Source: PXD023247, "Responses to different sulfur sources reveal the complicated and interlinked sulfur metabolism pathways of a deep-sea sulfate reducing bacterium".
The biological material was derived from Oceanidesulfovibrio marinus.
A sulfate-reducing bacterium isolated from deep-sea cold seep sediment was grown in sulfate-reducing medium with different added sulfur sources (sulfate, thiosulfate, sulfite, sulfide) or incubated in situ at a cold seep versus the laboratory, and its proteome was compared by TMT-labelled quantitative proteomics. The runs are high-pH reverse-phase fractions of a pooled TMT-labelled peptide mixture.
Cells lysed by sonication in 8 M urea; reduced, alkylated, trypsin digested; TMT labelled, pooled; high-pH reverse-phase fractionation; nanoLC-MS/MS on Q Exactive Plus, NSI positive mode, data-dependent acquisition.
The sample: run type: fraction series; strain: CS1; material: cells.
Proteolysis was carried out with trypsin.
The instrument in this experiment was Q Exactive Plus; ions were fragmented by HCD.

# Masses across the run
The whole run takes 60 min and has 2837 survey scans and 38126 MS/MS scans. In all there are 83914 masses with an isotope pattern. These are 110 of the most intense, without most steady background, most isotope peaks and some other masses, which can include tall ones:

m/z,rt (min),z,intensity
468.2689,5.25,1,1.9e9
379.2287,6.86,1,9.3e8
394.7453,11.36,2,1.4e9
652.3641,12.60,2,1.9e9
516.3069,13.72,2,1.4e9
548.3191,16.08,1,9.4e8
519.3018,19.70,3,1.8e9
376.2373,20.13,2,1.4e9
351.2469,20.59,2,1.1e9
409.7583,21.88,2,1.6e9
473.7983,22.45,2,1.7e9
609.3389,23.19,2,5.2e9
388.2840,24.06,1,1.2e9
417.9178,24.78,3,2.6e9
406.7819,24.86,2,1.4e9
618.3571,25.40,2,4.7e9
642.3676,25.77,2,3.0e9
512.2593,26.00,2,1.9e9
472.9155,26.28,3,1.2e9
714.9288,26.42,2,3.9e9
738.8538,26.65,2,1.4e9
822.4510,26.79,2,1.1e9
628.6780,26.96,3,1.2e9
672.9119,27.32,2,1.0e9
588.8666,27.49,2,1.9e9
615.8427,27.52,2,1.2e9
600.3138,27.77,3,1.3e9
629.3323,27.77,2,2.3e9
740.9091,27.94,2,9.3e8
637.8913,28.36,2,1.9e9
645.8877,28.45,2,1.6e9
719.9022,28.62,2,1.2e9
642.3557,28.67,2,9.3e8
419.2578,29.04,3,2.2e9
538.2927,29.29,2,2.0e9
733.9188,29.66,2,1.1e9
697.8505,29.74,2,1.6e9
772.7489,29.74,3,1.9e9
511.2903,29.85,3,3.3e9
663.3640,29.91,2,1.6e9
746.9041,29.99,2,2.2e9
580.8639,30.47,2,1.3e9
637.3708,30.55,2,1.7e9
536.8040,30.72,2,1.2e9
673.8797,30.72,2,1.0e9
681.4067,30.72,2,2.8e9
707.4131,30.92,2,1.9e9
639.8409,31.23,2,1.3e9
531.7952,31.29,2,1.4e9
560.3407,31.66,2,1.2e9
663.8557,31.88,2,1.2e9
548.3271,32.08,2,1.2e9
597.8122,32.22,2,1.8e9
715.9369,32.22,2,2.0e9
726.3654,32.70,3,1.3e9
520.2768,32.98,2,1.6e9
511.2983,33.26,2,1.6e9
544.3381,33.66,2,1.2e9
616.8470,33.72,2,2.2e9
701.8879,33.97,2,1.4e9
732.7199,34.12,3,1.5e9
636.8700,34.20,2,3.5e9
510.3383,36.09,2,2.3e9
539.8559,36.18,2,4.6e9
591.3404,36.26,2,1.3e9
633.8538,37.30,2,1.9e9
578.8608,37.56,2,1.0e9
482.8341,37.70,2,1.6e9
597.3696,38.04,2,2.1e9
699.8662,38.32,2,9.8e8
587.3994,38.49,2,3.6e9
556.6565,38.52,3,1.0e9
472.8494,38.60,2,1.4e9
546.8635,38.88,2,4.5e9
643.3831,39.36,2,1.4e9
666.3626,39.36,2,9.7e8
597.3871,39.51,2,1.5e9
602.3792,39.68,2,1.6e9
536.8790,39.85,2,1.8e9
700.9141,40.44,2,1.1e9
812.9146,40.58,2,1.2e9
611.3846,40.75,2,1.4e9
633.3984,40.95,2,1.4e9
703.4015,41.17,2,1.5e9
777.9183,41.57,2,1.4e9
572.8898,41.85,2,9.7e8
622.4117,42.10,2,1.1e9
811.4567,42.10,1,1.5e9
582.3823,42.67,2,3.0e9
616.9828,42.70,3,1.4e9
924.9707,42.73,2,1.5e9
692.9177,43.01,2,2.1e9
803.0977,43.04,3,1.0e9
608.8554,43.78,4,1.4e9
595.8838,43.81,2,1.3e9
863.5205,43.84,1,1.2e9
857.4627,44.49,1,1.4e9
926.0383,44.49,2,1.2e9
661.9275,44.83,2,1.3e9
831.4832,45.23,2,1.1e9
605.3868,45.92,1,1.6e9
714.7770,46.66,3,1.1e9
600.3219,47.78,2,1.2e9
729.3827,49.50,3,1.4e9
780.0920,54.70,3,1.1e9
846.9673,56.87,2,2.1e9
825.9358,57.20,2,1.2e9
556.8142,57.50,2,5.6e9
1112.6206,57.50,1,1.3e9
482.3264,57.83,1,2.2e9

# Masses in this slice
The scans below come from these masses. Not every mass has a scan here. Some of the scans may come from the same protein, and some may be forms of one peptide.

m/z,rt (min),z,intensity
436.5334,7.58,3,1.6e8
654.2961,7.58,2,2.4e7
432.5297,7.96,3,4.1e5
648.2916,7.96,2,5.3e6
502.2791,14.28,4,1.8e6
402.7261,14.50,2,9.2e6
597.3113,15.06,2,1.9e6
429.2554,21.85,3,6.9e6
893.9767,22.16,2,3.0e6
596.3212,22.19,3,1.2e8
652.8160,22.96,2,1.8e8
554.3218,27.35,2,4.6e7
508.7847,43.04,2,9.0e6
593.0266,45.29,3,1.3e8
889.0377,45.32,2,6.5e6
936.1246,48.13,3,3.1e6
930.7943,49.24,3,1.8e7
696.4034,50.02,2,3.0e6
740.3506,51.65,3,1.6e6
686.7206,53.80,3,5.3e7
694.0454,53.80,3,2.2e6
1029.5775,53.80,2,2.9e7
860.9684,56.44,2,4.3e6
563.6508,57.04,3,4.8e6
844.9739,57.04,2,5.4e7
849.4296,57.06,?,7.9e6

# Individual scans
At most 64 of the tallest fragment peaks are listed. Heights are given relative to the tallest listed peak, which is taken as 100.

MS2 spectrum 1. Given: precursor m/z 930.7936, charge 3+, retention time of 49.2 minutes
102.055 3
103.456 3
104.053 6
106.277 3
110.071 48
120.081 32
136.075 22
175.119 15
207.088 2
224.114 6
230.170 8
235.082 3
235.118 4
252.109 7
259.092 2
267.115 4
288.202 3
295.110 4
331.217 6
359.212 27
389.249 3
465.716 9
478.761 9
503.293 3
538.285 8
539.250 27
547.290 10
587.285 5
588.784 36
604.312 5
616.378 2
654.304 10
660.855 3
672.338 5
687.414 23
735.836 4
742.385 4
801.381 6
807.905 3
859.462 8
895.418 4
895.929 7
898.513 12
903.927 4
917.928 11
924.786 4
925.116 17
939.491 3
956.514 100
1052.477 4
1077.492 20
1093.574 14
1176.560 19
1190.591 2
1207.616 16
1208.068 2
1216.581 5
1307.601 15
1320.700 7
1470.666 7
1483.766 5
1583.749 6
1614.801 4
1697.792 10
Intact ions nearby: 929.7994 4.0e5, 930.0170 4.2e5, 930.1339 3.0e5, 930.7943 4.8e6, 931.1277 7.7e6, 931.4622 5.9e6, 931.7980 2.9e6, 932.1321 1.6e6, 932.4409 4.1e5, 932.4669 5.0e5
Peak identities: imm E 102.06, imm M 104.05, imm H 110.07, imm F 120.08, imm Y 136.08, y1+ 175.12, internal NH-CO 224.11, intact tag 230.17, internal HP 235.12, internal NH 252.11, internal EE 259.09, internal MY-CO 267.12, y2+ 288.20, internal MY 295.11, a1+ 331.22, b1+ 359.21, y3+ 389.25, y9++ 478.76, y4+ 503.29, y10-H2O++ 538.29, y10++ 547.29, y11++ 604.31, y5+ 616.38, y12++ 660.86, b4+ 672.34, y6+ 687.41, y13++ 742.39, b5+ 801.38, y14++ 807.91, y8+ 859.46, b13++ 917.93, prec-H2O+++ 924.79, prec-NH3+++ 925.12, y9-NH3+ 939.49, y9+ 956.51, b16++ 1052.48, b7+ 1077.49, y10+ 1093.57, b8+ 1176.56, y11-NH3+ 1190.59, y11+ 1207.62, y21-NH3++ 1208.07, y21++ 1216.58, b9+ 1307.60, y12+ 1320.70, b10+ 1470.67, y13+ 1483.77, b11+ 1583.75, y14+ 1614.80, b12+ 1697.79
Top candidate: [+229.1629]-EPSEEEFVMYLNHPGDALNTIR, 99%
From: pyruvate carboxylase (E8L03_04525, A0ABX6NCB6)

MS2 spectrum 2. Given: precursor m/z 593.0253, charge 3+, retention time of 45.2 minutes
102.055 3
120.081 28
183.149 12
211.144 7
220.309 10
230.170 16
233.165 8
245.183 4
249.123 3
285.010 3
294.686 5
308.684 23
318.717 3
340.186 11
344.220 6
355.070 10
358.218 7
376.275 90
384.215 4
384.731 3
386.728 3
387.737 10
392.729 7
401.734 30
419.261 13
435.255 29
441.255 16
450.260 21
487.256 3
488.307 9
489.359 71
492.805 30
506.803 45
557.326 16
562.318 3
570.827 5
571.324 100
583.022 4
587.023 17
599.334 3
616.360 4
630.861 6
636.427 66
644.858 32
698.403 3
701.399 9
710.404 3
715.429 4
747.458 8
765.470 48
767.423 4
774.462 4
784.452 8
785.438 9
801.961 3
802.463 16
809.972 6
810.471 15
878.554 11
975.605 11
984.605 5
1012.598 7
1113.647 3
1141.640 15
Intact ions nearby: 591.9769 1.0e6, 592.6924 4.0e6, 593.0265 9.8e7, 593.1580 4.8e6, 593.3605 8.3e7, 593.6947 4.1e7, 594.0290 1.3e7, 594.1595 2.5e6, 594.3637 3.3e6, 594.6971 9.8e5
Peak identities: imm E 102.06, imm F 120.08, internal PL-CO 183.15, internal PL 211.14, intact tag 230.17, y2++ 245.18, b3++ 308.68, y3++ 318.72, internal PLE 340.19, b4++ 358.22, y1+ 376.28, b5-H2O++ 392.73, b5++ 401.73, b6-H2O++ 441.26, b6++ 450.26, internal PLEF 487.26, y6++ 488.31, y2+ 489.36, b7++ 506.80, b8-H2O++ 562.32, b8++ 571.32, prec-H2O+++ 587.02, b3-NH3+ 599.33, b3+ 616.36, y3+ 636.43, b9++ 644.86, b4-NH3+ 698.40, b10++ 701.40, b4+ 715.43, y4-H2O+ 747.46, y4+ 765.47, a5+ 774.46, b5-H2O+ 784.45, b5-NH3+ 785.44, b5+ 802.46, y5+ 878.55, y6+ 975.61, a7+ 984.61, b7+ 1012.60, a8+ 1113.65, b8+ 1141.64
Top candidate: [+229.1629]-RTEVSPLEFLK[+229.1629], 99%
From: pyruvate carboxylase (E8L03_04525, A0ABX6NCB6)

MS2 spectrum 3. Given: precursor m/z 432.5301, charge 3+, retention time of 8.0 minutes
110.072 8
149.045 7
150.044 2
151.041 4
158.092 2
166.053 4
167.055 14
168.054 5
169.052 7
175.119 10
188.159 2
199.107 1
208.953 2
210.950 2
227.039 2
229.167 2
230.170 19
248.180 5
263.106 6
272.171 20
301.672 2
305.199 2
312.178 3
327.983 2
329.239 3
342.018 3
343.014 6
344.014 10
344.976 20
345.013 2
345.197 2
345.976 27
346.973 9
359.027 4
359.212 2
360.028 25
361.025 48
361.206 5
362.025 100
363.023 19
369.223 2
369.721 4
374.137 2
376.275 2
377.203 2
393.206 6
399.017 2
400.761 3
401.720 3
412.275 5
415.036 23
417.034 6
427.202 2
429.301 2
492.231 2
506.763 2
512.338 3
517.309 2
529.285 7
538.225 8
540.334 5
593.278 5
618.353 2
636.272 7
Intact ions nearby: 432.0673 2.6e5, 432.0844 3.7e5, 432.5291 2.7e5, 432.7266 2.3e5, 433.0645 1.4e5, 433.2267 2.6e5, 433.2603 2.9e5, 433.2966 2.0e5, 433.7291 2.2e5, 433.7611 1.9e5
Peak identities: y1-NH3+ 158.09, y1+ 175.12, intact tag 230.17, y2+ 272.17, b1+ 345.20, y3+ 369.22, b2+ 492.23
Top candidate: [+229.1629]-DM[+15.9949]AGM[+15.9949]C[+57.0215]PPR, 90%
From: pyruvate carboxylase (E8L03_04525, A0ABX6NCB6)

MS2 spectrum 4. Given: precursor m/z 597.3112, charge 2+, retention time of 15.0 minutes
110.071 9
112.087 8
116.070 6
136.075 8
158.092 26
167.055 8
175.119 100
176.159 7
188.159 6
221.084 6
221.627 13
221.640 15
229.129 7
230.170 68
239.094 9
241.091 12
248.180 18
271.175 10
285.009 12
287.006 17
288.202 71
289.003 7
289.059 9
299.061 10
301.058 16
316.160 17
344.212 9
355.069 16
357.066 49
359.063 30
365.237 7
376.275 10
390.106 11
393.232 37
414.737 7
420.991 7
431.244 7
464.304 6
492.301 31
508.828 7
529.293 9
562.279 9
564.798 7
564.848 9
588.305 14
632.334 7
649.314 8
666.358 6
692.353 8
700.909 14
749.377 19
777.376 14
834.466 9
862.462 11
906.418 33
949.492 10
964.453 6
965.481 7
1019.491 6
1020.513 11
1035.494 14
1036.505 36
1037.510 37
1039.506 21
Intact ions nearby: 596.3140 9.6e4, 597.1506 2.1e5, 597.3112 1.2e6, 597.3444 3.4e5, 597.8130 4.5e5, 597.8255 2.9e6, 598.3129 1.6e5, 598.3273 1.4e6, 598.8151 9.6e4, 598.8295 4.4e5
Peak identities: imm R-NH3 112.09, y1-NH3+ 158.09, y1+ 175.12, intact tag 230.17, y2-NH3+ 271.18, y2+ 288.20, b1+ 344.21, b2+ 431.24, b3+ 562.28, prec-H2O++ 588.31, y5+ 632.33, b4+ 649.31, a5+ 749.38, b5+ 777.38, b6+ 906.42, b7+ 1019.49
Top candidate: [+229.1629]-NSMSQELR, 99%
From: histidine kinase (DQK91_14750, A0A6P1ZI22)

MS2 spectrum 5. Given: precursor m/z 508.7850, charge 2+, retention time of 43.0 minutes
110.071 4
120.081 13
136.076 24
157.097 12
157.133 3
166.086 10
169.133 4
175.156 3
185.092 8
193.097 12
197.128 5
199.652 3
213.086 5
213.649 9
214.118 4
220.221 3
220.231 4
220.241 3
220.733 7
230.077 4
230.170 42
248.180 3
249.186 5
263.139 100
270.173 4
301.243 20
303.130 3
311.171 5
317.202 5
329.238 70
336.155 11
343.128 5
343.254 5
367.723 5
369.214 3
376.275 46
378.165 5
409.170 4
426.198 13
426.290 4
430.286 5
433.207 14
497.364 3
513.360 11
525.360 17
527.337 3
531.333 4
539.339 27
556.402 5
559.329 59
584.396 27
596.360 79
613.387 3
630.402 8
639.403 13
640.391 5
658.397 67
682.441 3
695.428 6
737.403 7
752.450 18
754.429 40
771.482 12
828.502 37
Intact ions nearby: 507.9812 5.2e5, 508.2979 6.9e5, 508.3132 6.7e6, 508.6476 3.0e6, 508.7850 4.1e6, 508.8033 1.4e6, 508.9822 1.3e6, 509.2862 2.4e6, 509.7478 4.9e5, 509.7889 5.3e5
Peak identities: imm F 120.08, y1+ 166.09, intact tag 230.17, y2+ 263.14, a1+ 301.24, internal PVN 311.17, b1+ 329.24, y3+ 378.17, internal PVND 426.20, b2+ 426.29, a3+ 497.36, b3+ 525.36, b4+ 639.40, b5-NH3+ 737.40, b5+ 754.43
Top candidate: [+229.1629]-VPVNDPF, 98%
From: PilZ domain-containing protein (DQK91_01735, A0A6P1ZQ80)

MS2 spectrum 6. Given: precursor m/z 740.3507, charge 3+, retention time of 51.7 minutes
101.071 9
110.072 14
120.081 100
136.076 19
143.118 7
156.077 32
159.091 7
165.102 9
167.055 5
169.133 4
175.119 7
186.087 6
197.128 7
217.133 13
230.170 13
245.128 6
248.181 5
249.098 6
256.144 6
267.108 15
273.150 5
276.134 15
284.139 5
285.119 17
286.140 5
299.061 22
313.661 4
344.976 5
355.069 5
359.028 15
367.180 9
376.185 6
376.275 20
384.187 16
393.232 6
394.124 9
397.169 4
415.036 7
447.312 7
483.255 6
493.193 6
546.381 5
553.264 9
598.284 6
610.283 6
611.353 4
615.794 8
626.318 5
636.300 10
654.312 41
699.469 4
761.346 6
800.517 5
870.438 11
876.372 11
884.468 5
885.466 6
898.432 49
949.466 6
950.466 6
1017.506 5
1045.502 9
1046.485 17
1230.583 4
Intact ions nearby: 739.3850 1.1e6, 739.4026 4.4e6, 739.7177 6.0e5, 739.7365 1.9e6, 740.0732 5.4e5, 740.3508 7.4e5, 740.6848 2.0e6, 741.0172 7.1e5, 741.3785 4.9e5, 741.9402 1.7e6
Peak identities: imm Q 101.07, imm H 110.07, imm F 120.08, imm Y 136.08, y1+ 156.08, internal QG 186.09, internal PF-CO 217.13, intact tag 230.17, internal PF 245.13, y2-H2O+ 267.11, internal FQ 276.13, y2+ 285.12, internal GID 286.14, y3+ 384.19, b1+ 393.23, internal DYD 394.12, y4+ 483.26, internal DYDV 493.19, b2+ 553.26, y5+ 598.28, a3+ 626.32, b3-H2O+ 636.30, b3+ 654.31, y6+ 761.35, a5+ 870.44, y7+ 876.37, b5+ 898.43, a6+ 1017.51, b6+ 1045.50, y9+ 1046.49, b8+ 1230.58
Top candidate: [+229.1629]-YC[+57.0215]TPFFQGIDYDVVEH, 99%
From: pyruvate carboxylase (E8L03_04525, A0ABX6NCB6)

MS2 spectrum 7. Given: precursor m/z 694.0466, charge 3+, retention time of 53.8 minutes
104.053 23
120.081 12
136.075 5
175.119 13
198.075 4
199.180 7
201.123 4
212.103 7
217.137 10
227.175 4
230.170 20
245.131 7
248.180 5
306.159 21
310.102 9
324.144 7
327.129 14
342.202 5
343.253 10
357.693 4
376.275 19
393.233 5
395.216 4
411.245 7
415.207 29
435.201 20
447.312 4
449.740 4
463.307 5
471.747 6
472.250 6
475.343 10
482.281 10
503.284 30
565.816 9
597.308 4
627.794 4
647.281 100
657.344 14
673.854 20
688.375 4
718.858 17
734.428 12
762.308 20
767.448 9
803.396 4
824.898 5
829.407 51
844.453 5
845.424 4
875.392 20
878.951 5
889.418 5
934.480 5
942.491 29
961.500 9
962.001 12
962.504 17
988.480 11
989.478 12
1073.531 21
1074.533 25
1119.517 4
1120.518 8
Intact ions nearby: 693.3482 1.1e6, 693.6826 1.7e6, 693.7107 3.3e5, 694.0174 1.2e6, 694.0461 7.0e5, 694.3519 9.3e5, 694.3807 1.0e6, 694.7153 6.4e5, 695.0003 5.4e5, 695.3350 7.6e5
Peak identities: imm Y 136.08, intact tag 230.17, y1+ 376.28, b1+ 393.23, y2+ 475.34, y7++ 565.82, y9++ 673.85, prec-NH3+++ 688.38, b4+ 734.43, y4+ 767.45, y12++ 844.45
Top candidate: [+229.1629]-YILDSEILDYEVK[+229.1629] plus a sodium ion in place of a proton (+21.982 Da), site not determined, 40%
From: pyruvate carboxylase (E8L03_04525, A0ABX6NCB6), if the peptide is right

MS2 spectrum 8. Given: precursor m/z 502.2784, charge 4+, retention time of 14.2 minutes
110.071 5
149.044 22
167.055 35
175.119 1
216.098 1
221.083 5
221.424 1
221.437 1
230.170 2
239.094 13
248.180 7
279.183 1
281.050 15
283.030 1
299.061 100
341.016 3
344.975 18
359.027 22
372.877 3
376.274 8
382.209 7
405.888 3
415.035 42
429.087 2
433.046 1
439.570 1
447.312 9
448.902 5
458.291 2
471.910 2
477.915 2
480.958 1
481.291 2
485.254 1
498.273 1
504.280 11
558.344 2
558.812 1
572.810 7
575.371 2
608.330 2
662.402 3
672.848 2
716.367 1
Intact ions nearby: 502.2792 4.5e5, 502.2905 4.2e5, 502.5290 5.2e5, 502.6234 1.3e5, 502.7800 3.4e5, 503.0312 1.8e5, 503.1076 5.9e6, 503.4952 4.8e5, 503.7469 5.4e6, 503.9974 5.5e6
Peak identities: no ion series assigned
Top candidate: unknown

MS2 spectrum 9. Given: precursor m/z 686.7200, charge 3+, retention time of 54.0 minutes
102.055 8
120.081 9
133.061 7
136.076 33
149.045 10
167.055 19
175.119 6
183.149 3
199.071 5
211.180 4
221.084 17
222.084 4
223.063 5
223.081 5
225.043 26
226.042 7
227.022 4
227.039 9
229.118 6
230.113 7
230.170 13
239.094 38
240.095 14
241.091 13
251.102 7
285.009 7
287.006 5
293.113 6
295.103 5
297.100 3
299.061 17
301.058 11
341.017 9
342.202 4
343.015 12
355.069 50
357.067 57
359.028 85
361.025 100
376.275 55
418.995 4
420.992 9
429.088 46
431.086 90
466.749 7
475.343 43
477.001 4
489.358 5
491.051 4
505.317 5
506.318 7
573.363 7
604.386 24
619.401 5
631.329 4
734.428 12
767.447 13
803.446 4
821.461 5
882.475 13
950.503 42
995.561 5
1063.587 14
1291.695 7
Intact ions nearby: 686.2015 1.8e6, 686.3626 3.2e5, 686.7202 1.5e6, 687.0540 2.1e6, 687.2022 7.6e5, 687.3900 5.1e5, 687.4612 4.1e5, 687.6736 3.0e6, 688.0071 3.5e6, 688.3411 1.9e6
Peak identities: imm E 102.06, imm Y 136.08, intact tag 230.17, internal ILD 342.20, y1+ 376.28, y2+ 475.34, b2+ 506.32, y3+ 604.39, b3+ 619.40, b4+ 734.43, y4+ 767.45, b5-H2O+ 803.45, b5+ 821.46, y5+ 882.48, b6+ 950.50, y6+ 995.56, b7+ 1063.59, b9+ 1291.70
Top candidate: [+229.1629]-YILDSEILDYEVK[+229.1629], 99%
From: pyruvate carboxylase (E8L03_04525, A0ABX6NCB6)

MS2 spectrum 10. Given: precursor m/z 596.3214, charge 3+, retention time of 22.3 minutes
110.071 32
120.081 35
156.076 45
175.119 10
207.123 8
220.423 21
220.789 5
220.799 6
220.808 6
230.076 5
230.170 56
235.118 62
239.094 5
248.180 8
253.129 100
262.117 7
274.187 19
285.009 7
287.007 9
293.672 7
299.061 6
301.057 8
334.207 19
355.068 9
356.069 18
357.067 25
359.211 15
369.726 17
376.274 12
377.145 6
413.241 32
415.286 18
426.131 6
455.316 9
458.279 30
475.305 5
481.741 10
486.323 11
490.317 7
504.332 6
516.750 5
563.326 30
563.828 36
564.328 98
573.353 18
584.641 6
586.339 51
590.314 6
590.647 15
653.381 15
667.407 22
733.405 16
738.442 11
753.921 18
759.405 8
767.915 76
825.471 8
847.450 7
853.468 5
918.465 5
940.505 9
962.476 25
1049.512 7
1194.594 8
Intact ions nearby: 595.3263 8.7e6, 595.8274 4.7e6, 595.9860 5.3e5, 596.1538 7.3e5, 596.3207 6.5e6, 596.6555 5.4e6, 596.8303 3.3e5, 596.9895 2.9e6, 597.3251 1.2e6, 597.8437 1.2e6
Peak identities: imm H 110.07, imm F 120.08, y1+ 156.08, internal ND 230.08, intact tag 230.17, y2-H2O+ 235.12, y2+ 253.13, internal FN 262.12, y4++ 334.21, b1+ 359.21, y5++ 369.73, internal FND 377.15, y6++ 413.24, internal GK[+229.1629] 415.29, internal K[+229.1629]P 455.32, b2+ 458.28, internal AGK[+229.1629] 486.32, internal SAGK[+229.1629] 573.35, b3+ 586.34, prec-H2O+++ 590.31, prec-NH3+++ 590.65, y4+ 667.41, b4+ 733.41, y5+ 738.44, b10-NH3++ 759.41, b10++ 767.92, y6+ 825.47, b5+ 847.45, y7+ 940.51, b6+ 962.48, b7+ 1049.51
Top candidate: [+229.1629]-EVQFNDSAGK[+229.1629]PH, 99%
From: pyruvate carboxylase (E8L03_04525, A0ABX6NCB6)

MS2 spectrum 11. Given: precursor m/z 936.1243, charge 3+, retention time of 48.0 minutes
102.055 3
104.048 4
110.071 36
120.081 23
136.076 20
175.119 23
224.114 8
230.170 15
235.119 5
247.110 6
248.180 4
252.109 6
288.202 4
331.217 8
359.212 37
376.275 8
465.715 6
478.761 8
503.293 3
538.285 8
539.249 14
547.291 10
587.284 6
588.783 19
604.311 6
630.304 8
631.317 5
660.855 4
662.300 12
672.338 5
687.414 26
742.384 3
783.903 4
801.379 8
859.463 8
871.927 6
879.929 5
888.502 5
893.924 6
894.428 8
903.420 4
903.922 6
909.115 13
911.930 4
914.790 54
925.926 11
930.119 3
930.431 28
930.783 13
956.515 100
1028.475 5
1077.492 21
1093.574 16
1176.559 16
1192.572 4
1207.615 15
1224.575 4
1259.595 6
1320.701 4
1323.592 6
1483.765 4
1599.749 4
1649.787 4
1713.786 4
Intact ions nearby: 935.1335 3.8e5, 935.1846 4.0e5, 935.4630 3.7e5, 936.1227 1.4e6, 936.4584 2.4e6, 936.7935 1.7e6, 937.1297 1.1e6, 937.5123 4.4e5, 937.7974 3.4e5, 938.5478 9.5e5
Compared with scan 1, this peptide measures about 15.99 Da heavier. Recurring here: scan 1's y10+, y10++, y11+, y11++, y12+, y12++, y13+ and y13++. Shifted by that mass, divided by the ion's charge: that scan's b9+ to 1323.59, b11+ to 1599.75, b12+ to 1713.79, b13++ to 925.93, y21++ to 1224.58.
Peak identities: imm E 102.06, imm H 110.07, imm F 120.08, imm Y 136.08, y1+ 175.12, internal NH-CO 224.11, intact tag 230.17, internal HP 235.12, internal VM[+15.9949] 247.11, internal NH 252.11, y2+ 288.20, a1+ 331.22, b1+ 359.21, y9++ 478.76, y4+ 503.29, y10-H2O++ 538.29, y10++ 547.29, y11++ 604.31, y12++ 660.86, b4+ 672.34, y6+ 687.41, y13++ 742.38, b5+ 801.38, y8+ 859.46, prec-CH4SO+++ 914.79, b13++ 925.93, prec-H2O+++ 930.12, b6+ 930.43, y9+ 956.52, b7+ 1077.49, y10+ 1093.57, b8+ 1176.56, y21-CH4SO++ 1192.57, y11+ 1207.62, y21++ 1224.58, b9-CH4SO+ 1259.60, y12+ 1320.70, b9+ 1323.59, y13+ 1483.77, b11+ 1599.75, b12-CH4SO+ 1649.79, b12+ 1713.79
Top candidate: [+229.1629]-EPSEEEFVM[+15.9949]YLNHPGDALNTIR, 99%
From: pyruvate carboxylase (E8L03_04525, A0ABX6NCB6)

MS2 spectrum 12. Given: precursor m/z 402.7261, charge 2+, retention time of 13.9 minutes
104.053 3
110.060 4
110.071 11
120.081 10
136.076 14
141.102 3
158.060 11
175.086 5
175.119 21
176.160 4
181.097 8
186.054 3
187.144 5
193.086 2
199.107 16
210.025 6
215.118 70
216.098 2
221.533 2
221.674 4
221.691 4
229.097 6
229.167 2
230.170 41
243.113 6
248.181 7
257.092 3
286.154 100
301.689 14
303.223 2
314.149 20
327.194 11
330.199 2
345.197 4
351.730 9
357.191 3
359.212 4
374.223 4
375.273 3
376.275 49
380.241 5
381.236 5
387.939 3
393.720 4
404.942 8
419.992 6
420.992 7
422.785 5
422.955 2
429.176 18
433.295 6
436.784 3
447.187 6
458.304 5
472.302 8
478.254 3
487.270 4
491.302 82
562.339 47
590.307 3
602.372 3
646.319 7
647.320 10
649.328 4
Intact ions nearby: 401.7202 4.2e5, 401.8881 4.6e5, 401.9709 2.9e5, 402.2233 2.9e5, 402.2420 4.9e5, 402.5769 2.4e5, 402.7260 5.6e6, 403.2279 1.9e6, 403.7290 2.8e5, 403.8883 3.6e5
Peak identities: no ion series assigned
Top candidate: unknown

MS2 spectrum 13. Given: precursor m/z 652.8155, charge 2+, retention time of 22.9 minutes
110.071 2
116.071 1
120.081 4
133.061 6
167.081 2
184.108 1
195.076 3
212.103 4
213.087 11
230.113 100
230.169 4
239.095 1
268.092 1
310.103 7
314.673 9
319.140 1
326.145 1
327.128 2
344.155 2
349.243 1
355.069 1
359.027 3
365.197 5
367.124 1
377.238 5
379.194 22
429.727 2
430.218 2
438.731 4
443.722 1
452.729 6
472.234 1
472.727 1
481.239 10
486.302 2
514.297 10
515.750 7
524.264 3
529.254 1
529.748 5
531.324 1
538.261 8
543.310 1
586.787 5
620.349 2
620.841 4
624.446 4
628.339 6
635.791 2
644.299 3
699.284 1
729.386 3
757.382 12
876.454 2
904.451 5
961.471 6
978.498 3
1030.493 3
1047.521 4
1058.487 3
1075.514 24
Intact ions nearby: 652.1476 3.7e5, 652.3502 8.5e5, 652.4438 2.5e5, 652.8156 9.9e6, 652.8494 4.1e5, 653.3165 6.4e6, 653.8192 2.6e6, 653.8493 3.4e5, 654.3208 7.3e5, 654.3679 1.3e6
Peak identities: imm H 110.07, imm F 120.08, y1+ 133.06, y2-H2O+ 212.10, y2-NH3+ 213.09, y2+ 230.11, intact tag 230.17, internal FGN 319.14, y3-H2O+ 326.15, y3-NH3+ 327.13, y3+ 344.16, a1+ 349.24, b1+ 377.24, b4++ 379.19, b5-H2O++ 443.72, b5++ 452.73, b6-H2O++ 472.23, b6-NH3++ 472.73, b6++ 481.24, a2+ 486.30, b2+ 514.30, b7-H2O++ 529.25, b7-NH3++ 529.75, b7++ 538.26, b8++ 586.79, b3+ 628.34, prec-NH3++ 644.30, a4+ 729.39, b4+ 757.38, a5+ 876.45, b5+ 904.45, b6+ 961.47, a7+ 1047.52, b7-NH3+ 1058.49, b7+ 1075.51
Top candidate: [+229.1629]-FHNEFGNPN, 99%
From: pyruvate carboxylase (E8L03_04525, A0ABX6NCB6)

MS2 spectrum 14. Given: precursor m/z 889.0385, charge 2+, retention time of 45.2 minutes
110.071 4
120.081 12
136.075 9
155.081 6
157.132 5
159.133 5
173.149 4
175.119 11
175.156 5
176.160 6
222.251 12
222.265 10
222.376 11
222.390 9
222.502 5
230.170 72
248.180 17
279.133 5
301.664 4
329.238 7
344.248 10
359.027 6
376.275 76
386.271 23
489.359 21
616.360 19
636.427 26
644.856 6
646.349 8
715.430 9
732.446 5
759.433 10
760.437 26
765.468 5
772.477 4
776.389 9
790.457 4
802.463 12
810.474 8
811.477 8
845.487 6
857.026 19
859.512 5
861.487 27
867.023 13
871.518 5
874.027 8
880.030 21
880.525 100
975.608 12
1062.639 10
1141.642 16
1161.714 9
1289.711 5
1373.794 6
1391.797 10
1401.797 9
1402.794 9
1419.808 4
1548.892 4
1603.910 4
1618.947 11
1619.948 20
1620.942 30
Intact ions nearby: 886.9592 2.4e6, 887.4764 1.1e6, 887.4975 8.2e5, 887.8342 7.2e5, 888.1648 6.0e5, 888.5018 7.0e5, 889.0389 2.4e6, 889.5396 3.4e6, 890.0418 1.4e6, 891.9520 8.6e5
Same neutral mass as scan 2, at another charge and at about the same time. Recurring here: that scan's b5+, b8+, b9++, y1+, y2+, y3+, y4+ and y6+.
Peak identities: imm F 120.08, intact tag 230.17, y1+ 376.28, b1+ 386.27, y2+ 489.36, b3+ 616.36, y3+ 636.43, b9++ 644.86, b4+ 715.43, y4+ 765.47, b5+ 802.46, prec-H2O++ 880.03, prec-NH3++ 880.53, y6+ 975.61, y7+ 1062.64, b8+ 1141.64, y8+ 1161.71, y10-H2O+ 1373.79, y10+ 1391.80, b10+ 1401.80, b10+ 13C 1402.79
Top candidate: [+229.1629]-RTEVSPLEFLK[+229.1629], 99%
From: pyruvate carboxylase (E8L03_04525, A0ABX6NCB6)

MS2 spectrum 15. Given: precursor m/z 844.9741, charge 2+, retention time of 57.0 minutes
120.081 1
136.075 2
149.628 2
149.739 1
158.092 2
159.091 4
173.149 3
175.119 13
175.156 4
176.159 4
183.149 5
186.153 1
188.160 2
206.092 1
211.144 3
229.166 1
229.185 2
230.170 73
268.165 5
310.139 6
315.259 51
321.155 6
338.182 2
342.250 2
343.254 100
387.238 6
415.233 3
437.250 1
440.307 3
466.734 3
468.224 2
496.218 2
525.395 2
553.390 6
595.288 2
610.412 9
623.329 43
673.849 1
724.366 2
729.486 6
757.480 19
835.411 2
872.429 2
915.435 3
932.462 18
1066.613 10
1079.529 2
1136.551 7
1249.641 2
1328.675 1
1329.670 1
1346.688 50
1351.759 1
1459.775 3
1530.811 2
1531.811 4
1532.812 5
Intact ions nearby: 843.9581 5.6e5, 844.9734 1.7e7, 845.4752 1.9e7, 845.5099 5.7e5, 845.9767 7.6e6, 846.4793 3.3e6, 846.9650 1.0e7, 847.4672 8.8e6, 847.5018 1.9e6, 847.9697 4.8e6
Peak identities: imm F 120.08, imm Y 136.08, y1-NH3+ 158.09, imm W 159.09, y1+ 175.12, internal PL-CO 183.15, internal PL 211.14, intact tag 230.17, internal PLG 268.17, internal PPD 310.14, a1+ 315.26, y2-NH3+ 321.16, y2+ 338.18, b1+ 343.25, internal PLGF 415.23, y3+ 437.25, b2+ 440.31, y7++ 466.73, internal PPDW 496.22, a3+ 525.40, b3+ 553.39, internal PPDWV 595.29, b4+ 610.41, y4+ 623.33, y11++ 673.85, a5+ 729.49, b5+ 757.48, y6+ 835.41, y7-NH3+ 915.44, y7+ 932.46, b8+ 1066.61, y8+ 1079.53, y9+ 1136.55, y10+ 1249.64, y11-H2O+ 1328.68, y11-NH3+ 1329.67, y11+ 1346.69, b10+ 1351.76
Top candidate: [+229.1629]-LPLGFPPDWVYR, 99%
From: pyruvate carboxylase (E8L03_04525, A0ABX6NCB6)

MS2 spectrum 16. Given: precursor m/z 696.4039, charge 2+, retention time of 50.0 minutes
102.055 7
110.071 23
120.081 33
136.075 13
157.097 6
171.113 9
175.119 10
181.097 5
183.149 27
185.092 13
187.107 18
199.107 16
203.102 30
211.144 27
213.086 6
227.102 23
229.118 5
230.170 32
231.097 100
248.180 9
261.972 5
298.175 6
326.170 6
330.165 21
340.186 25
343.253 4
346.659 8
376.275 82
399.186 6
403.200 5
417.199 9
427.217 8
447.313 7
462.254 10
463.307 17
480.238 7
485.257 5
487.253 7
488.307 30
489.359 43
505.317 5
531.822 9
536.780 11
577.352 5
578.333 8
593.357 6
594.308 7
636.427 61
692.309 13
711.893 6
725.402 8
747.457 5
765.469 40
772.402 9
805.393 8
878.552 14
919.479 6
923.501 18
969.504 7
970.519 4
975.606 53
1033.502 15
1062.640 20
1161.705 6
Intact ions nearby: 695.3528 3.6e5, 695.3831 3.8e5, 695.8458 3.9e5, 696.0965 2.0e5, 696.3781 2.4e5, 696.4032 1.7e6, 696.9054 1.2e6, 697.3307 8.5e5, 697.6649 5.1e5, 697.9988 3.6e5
Relative to scan 2, this peptide measures about 385.26 Da lighter. Recurring here: scan 2's y1+, y2+, y3+, y4+, y5+, y6+ and y6++. Shifted by that mass: that scan's b3+ to 231.10 (b2+ here), b4+ to 330.17 (b3+ here), b5+ to 417.20 (b4+ here).
Peak identities: imm E 102.06, imm F 120.08, internal SP-CO 157.10, internal PL-CO 183.15, internal SP 185.09, internal VS 187.11, a2+ 203.10, internal PL 211.14, b2-H2O+ 213.09, internal EV 229.12, intact tag 230.17, b2+ 231.10, internal SPL 298.18, b3+ 330.17, internal PLE 340.19, y1+ 376.28, b4-H2O+ 399.19, b4+ 417.20, internal SPLE 427.22, internal PLEF 487.25, y6++ 488.31, y2+ 489.36, y7++ 531.82, y3+ 636.43, y4-H2O+ 747.46, y4+ 765.47, y5+ 878.55, y6+ 975.61, y7+ 1062.64, y8+ 1161.71
Top candidate: TEVSPLEFLK[+229.1629], 99%
From: pyruvate carboxylase (E8L03_04525, A0ABX6NCB6)

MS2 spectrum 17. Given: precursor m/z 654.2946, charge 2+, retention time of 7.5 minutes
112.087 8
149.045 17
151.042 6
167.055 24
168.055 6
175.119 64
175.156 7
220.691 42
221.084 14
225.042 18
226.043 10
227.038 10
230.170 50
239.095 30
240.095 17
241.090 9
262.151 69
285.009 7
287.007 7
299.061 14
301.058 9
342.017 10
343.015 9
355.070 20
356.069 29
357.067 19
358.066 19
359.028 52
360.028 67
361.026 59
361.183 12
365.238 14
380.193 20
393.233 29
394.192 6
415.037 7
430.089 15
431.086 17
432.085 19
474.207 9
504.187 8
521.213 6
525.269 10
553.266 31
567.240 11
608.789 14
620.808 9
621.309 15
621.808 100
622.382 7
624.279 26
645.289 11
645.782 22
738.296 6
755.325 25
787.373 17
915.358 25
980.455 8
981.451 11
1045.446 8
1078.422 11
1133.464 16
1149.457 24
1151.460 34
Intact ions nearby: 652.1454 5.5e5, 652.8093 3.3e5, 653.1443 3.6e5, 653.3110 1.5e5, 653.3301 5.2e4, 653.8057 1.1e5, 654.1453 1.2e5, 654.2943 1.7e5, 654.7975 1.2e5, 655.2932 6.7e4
Peak identities: imm R-NH3 112.09, y1+ 175.12, intact tag 230.17, y3+ 361.18, a1+ 365.24, b1+ 393.23, b4++ 394.19, b5++ 474.21, y4-NH3+ 504.19, y4+ 521.21, a2+ 525.27, b2+ 553.27, b7++ 567.24, prec-H2O++ 645.29, prec-NH3++ 645.78, y6-NH3+ 738.30, y6+ 755.33, b4+ 787.37, y7+ 915.36, b7+ 1133.46
Top candidate: [+229.1629]-YC[+57.0215]PHC[+57.0215]GER, 95%
From: pyruvate carboxylase (E8L03_04525, A0ABX6NCB6)

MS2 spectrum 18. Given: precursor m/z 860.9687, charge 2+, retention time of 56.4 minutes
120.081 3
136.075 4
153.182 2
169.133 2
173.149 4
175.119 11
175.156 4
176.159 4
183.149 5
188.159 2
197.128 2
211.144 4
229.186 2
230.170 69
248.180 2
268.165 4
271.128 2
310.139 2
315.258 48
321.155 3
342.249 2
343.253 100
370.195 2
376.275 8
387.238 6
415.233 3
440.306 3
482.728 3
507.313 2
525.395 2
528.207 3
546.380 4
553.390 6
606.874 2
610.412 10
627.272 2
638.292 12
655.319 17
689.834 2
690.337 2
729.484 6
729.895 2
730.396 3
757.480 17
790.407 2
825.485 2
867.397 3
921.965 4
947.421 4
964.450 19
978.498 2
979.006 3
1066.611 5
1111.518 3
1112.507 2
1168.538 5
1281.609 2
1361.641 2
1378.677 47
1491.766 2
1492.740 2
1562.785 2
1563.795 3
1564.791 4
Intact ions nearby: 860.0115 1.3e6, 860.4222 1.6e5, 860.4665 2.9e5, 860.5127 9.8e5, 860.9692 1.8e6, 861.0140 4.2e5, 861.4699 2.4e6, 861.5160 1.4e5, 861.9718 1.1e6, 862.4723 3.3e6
Compared with scan 15, this peptide measures about 31.99 Da heavier. Shared peaks include that scan's b1+, b2+, b3+, b4+, b5+, b8+ and y1+. Moved by the same mass, divided by the ion's charge: scan 15's y4+ to 655.32, y6+ to 867.40, y7+ to 964.45, y7++ to 482.73, y8+ to 1111.52.
Peak identities: imm F 120.08, imm Y 136.08, y1+ 175.12, internal PL-CO 183.15, internal PL 211.14, intact tag 230.17, internal PLG 268.17, internal PPD 310.14, a1+ 315.26, y2-NH3+ 321.16, b1+ 343.25, internal PLGF 415.23, b2+ 440.31, y7++ 482.73, a3+ 525.40, internal PPDW[+31.9898] 528.21, b3+ 553.39, b4+ 610.41, internal PPDW[+31.9898]V 627.27, y4-NH3+ 638.29, y4+ 655.32, a5+ 729.48, b5+ 757.48, y6+ 867.40, y7-NH3+ 947.42, y7+ 964.45, b8+ 1066.61, y8+ 1111.52, y9+ 1168.54, y11-NH3+ 1361.64, y11+ 1378.68
Top candidate: [+229.1629]-LPLGFPPDW[+31.9898]VYR, 90%
From: pyruvate carboxylase (E8L03_04525, A0ABX6NCB6)

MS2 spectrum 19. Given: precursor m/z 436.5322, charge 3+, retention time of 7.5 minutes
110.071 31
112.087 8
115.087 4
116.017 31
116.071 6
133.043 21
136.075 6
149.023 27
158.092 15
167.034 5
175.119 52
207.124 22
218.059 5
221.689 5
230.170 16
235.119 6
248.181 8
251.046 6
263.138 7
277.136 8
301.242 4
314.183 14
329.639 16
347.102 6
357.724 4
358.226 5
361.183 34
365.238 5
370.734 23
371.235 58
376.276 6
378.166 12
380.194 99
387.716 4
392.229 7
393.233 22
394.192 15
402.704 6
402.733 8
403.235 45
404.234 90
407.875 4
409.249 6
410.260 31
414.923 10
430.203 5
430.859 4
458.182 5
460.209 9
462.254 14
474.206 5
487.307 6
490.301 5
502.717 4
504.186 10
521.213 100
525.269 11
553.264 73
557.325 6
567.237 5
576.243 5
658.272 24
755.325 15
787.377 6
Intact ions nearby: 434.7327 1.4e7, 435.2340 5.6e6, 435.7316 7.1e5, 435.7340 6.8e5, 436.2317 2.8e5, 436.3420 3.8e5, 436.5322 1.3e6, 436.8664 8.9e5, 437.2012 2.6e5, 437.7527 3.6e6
The same neutral mass as scan 17, in a different charge state and at about the same time. The peaks in common include scan 17's b4+, b4++, b5++, b7++, y1+, y3+, y4+ and y6+.
Peak identities: imm H 110.07, imm R-NH3 112.09, imm C(cam) 133.04, imm Y 136.08, y1-NH3+ 158.09, y1+ 175.12, internal PH-CO 207.12, internal C[+57.0215]G 218.06, intact tag 230.17, internal PH 235.12, y5++ 329.64, internal C[+57.0215]GE 347.10, y3+ 361.18, a1+ 365.24, y6++ 378.17, b1+ 393.23, b4++ 394.19, prec-NH3+++ 430.86, y7++ 458.18, b5++ 474.21, b6++ 502.72, y4-NH3+ 504.19, y4+ 521.21, a2+ 525.27, b2+ 553.26, b7++ 567.24, y5+ 658.27, y6+ 755.33, b4+ 787.38
Top candidate: [+229.1629]-YC[+57.0215]PHC[+57.0215]GER, 99%
From: pyruvate carboxylase (E8L03_04525, A0ABX6NCB6)

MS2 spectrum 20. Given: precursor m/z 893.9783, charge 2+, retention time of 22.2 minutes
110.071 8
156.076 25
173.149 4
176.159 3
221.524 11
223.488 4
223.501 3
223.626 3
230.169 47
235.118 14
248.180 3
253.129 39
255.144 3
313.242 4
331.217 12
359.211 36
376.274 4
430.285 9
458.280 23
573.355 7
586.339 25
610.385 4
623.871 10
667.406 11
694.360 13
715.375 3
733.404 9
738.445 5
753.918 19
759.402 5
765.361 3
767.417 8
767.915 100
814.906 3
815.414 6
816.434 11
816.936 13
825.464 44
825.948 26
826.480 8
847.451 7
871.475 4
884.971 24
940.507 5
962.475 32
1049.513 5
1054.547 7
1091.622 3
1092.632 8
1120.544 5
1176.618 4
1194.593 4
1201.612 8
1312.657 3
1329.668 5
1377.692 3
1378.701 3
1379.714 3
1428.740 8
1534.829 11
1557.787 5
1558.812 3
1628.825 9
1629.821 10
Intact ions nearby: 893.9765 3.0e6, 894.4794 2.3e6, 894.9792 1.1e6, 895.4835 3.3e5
The same neutral mass as scan 10, in a different charge state and at about the same time. The peaks in common include scan 10's b6+, b7+, b10++, y1+, y2+, y4+, y5+ and y7+.
Peak identities: imm H 110.07, y1+ 156.08, intact tag 230.17, y2-H2O+ 235.12, y2+ 253.13, a1+ 331.22, b1+ 359.21, a2+ 430.29, b2+ 458.28, internal SAGK[+229.1629] 573.36, b3+ 586.34, y3+ 610.39, y4+ 667.41, b4+ 733.40, y5+ 738.45, b10-NH3++ 759.40, b10++ 767.92, b11++ 816.43, b11++ 13C 816.94, b5+ 847.45, prec-H2O++ 884.97, y7+ 940.51, b6+ 962.48, b7+ 1049.51, y8+ 1054.55, b8+ 1120.54, y9+ 1201.61, y10-NH3+ 1312.66, y10+ 1329.67, y11+ 1428.74, b10+ 1534.83
Top candidate: [+229.1629]-EVQFNDSAGK[+229.1629]PH, 99%
From: pyruvate carboxylase (E8L03_04525, A0ABX6NCB6)

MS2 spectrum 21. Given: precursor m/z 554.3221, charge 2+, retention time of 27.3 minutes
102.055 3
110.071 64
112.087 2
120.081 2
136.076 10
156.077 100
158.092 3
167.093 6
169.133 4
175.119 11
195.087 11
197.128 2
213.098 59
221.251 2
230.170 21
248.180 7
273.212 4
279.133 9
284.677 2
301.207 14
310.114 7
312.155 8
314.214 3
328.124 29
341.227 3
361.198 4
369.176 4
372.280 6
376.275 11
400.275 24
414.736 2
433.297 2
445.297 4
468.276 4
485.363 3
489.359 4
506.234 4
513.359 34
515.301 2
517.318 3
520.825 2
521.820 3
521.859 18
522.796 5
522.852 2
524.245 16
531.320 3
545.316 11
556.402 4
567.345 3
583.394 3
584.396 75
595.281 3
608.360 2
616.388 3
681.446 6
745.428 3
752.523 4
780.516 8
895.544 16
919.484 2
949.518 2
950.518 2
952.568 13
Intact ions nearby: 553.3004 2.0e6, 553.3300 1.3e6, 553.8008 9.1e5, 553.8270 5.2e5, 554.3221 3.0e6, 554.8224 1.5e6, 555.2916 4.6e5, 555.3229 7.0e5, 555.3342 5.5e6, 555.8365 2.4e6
Peak identities: imm H 110.07, y1+ 156.08, internal PV-CO 169.13, y2-H2O+ 195.09, internal PV 197.13, y2+ 213.10, intact tag 230.17, a1+ 273.21, b1+ 301.21, y3-H2O+ 310.11, internal PVD 312.16, y3+ 328.12, internal PVDG 369.18, a2+ 372.28, b2+ 400.28, a3+ 485.36, y5-H2O+ 506.23, b3+ 513.36, y5+ 524.25, prec-H2O++ 545.32, a4+ 556.40, b4+ 584.40, y6+ 595.28, b5+ 681.45, a6+ 752.52, b6+ 780.52, b7+ 895.54, b8+ 952.57
Top candidate: [+229.1629]-AVLAPVDGH, 99%
From: pyruvate carboxylase (E8L03_04525, A0ABX6NCB6)

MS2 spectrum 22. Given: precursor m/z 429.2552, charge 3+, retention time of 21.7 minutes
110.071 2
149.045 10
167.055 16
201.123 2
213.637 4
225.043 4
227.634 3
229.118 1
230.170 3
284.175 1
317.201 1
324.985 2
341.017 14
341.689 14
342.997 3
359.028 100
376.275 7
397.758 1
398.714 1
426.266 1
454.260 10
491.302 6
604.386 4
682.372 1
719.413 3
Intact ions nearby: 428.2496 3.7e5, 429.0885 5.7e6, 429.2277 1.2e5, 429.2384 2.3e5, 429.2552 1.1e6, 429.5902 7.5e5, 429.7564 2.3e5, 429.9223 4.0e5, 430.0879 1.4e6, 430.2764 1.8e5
Peak identities: imm H 110.07, b2++ 227.63, intact tag 230.17, b3++ 284.18, b1+ 317.20, b4++ 341.69, y1+ 376.28, a2+ 426.27, b2+ 454.26, y2+ 491.30, y3+ 604.39, b4+ 682.37, y4+ 719.41
Top candidate: [+229.1629]-SHLDLDK[+229.1629], 99%
From: Mechanosensitive ion channel family protein (DQK91_03685, A0A6P1ZJP4)

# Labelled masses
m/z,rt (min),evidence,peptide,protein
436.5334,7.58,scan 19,[+229.1629]-YC[+57.0215]PHC[+57.0215]GER,pyruvate carboxylase (A0ABX6NCB6)
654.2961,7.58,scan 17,[+229.1629]-YC[+57.0215]PHC[+57.0215]GER,pyruvate carboxylase (A0ABX6NCB6)
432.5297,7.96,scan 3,[+229.1629]-DM[+15.9949]AGM[+15.9949]C[+57.0215]PPR,pyruvate carboxylase (A0ABX6NCB6)
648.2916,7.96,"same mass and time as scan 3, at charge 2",[+229.1629]-DM[+15.9949]AGM[+15.9949]C[+57.0215]PPR,pyruvate carboxylase (A0ABX6NCB6)
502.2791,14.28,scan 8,no label,-
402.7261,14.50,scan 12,no label,-
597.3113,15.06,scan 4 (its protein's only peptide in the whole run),[+229.1629]-NSMSQELR,histidine kinase (A0A6P1ZI22) (rests on one peptide)
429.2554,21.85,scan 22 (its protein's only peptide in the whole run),[+229.1629]-SHLDLDK[+229.1629],Mechanosensitive ion channel family protein (A0A6P1ZJP4) (rests on one peptide)
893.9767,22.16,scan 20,[+229.1629]-EVQFNDSAGK[+229.1629]PH,pyruvate carboxylase (A0ABX6NCB6)
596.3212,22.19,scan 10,[+229.1629]-EVQFNDSAGK[+229.1629]PH,pyruvate carboxylase (A0ABX6NCB6)
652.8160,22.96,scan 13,[+229.1629]-FHNEFGNPN,pyruvate carboxylase (A0ABX6NCB6)
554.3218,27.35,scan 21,[+229.1629]-AVLAPVDGH,pyruvate carboxylase (A0ABX6NCB6)
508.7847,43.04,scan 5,[+229.1629]-VPVNDPF,PilZ domain-containing protein (A0A6P1ZQ80)
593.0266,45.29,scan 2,[+229.1629]-RTEVSPLEFLK[+229.1629],pyruvate carboxylase (A0ABX6NCB6)
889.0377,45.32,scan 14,[+229.1629]-RTEVSPLEFLK[+229.1629],pyruvate carboxylase (A0ABX6NCB6)
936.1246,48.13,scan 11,[+229.1629]-EPSEEEFVM[+15.9949]YLNHPGDALNTIR,pyruvate carboxylase (A0ABX6NCB6)
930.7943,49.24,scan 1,[+229.1629]-EPSEEEFVMYLNHPGDALNTIR,pyruvate carboxylase (A0ABX6NCB6)
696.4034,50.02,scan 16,TEVSPLEFLK[+229.1629],pyruvate carboxylase (A0ABX6NCB6)
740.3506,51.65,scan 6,[+229.1629]-YC[+57.0215]TPFFQGIDYDVVEH,pyruvate carboxylase (A0ABX6NCB6)
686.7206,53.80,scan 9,[+229.1629]-YILDSEILDYEVK[+229.1629],pyruvate carboxylase (A0ABX6NCB6)
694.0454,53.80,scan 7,"[+229.1629]-YILDSEILDYEVK[+229.1629], carrying a sodium ion in place of a proton (+21.982 Da) at an undetermined site (only a guess)","pyruvate carboxylase (A0ABX6NCB6), if the peptide is right"
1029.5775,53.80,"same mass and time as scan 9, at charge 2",[+229.1629]-YILDSEILDYEVK[+229.1629],pyruvate carboxylase (A0ABX6NCB6)
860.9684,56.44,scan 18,[+229.1629]-LPLGFPPDW[+31.9898]VYR,pyruvate carboxylase (A0ABX6NCB6)
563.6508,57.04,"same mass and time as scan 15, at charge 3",[+229.1629]-LPLGFPPDWVYR,pyruvate carboxylase (A0ABX6NCB6)
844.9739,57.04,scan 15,[+229.1629]-LPLGFPPDWVYR,pyruvate carboxylase (A0ABX6NCB6)
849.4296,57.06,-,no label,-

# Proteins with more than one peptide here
- Scans 1, 2, 3, 6, 9, 10, 11, 13, 14, 15, 16, 17, 18, 19, 20 and 21: 11 peptides of pyruvate carboxylase (E8L03_04525, A0ABX6NCB6). These scans cover residues 723-731, 830-845, 962-973, 987-997, 1015-1045, 1061-1072, 1092-1104, 1163-1171 and 1220-1227 of its 1234 residues. Scan 7 may belong here too.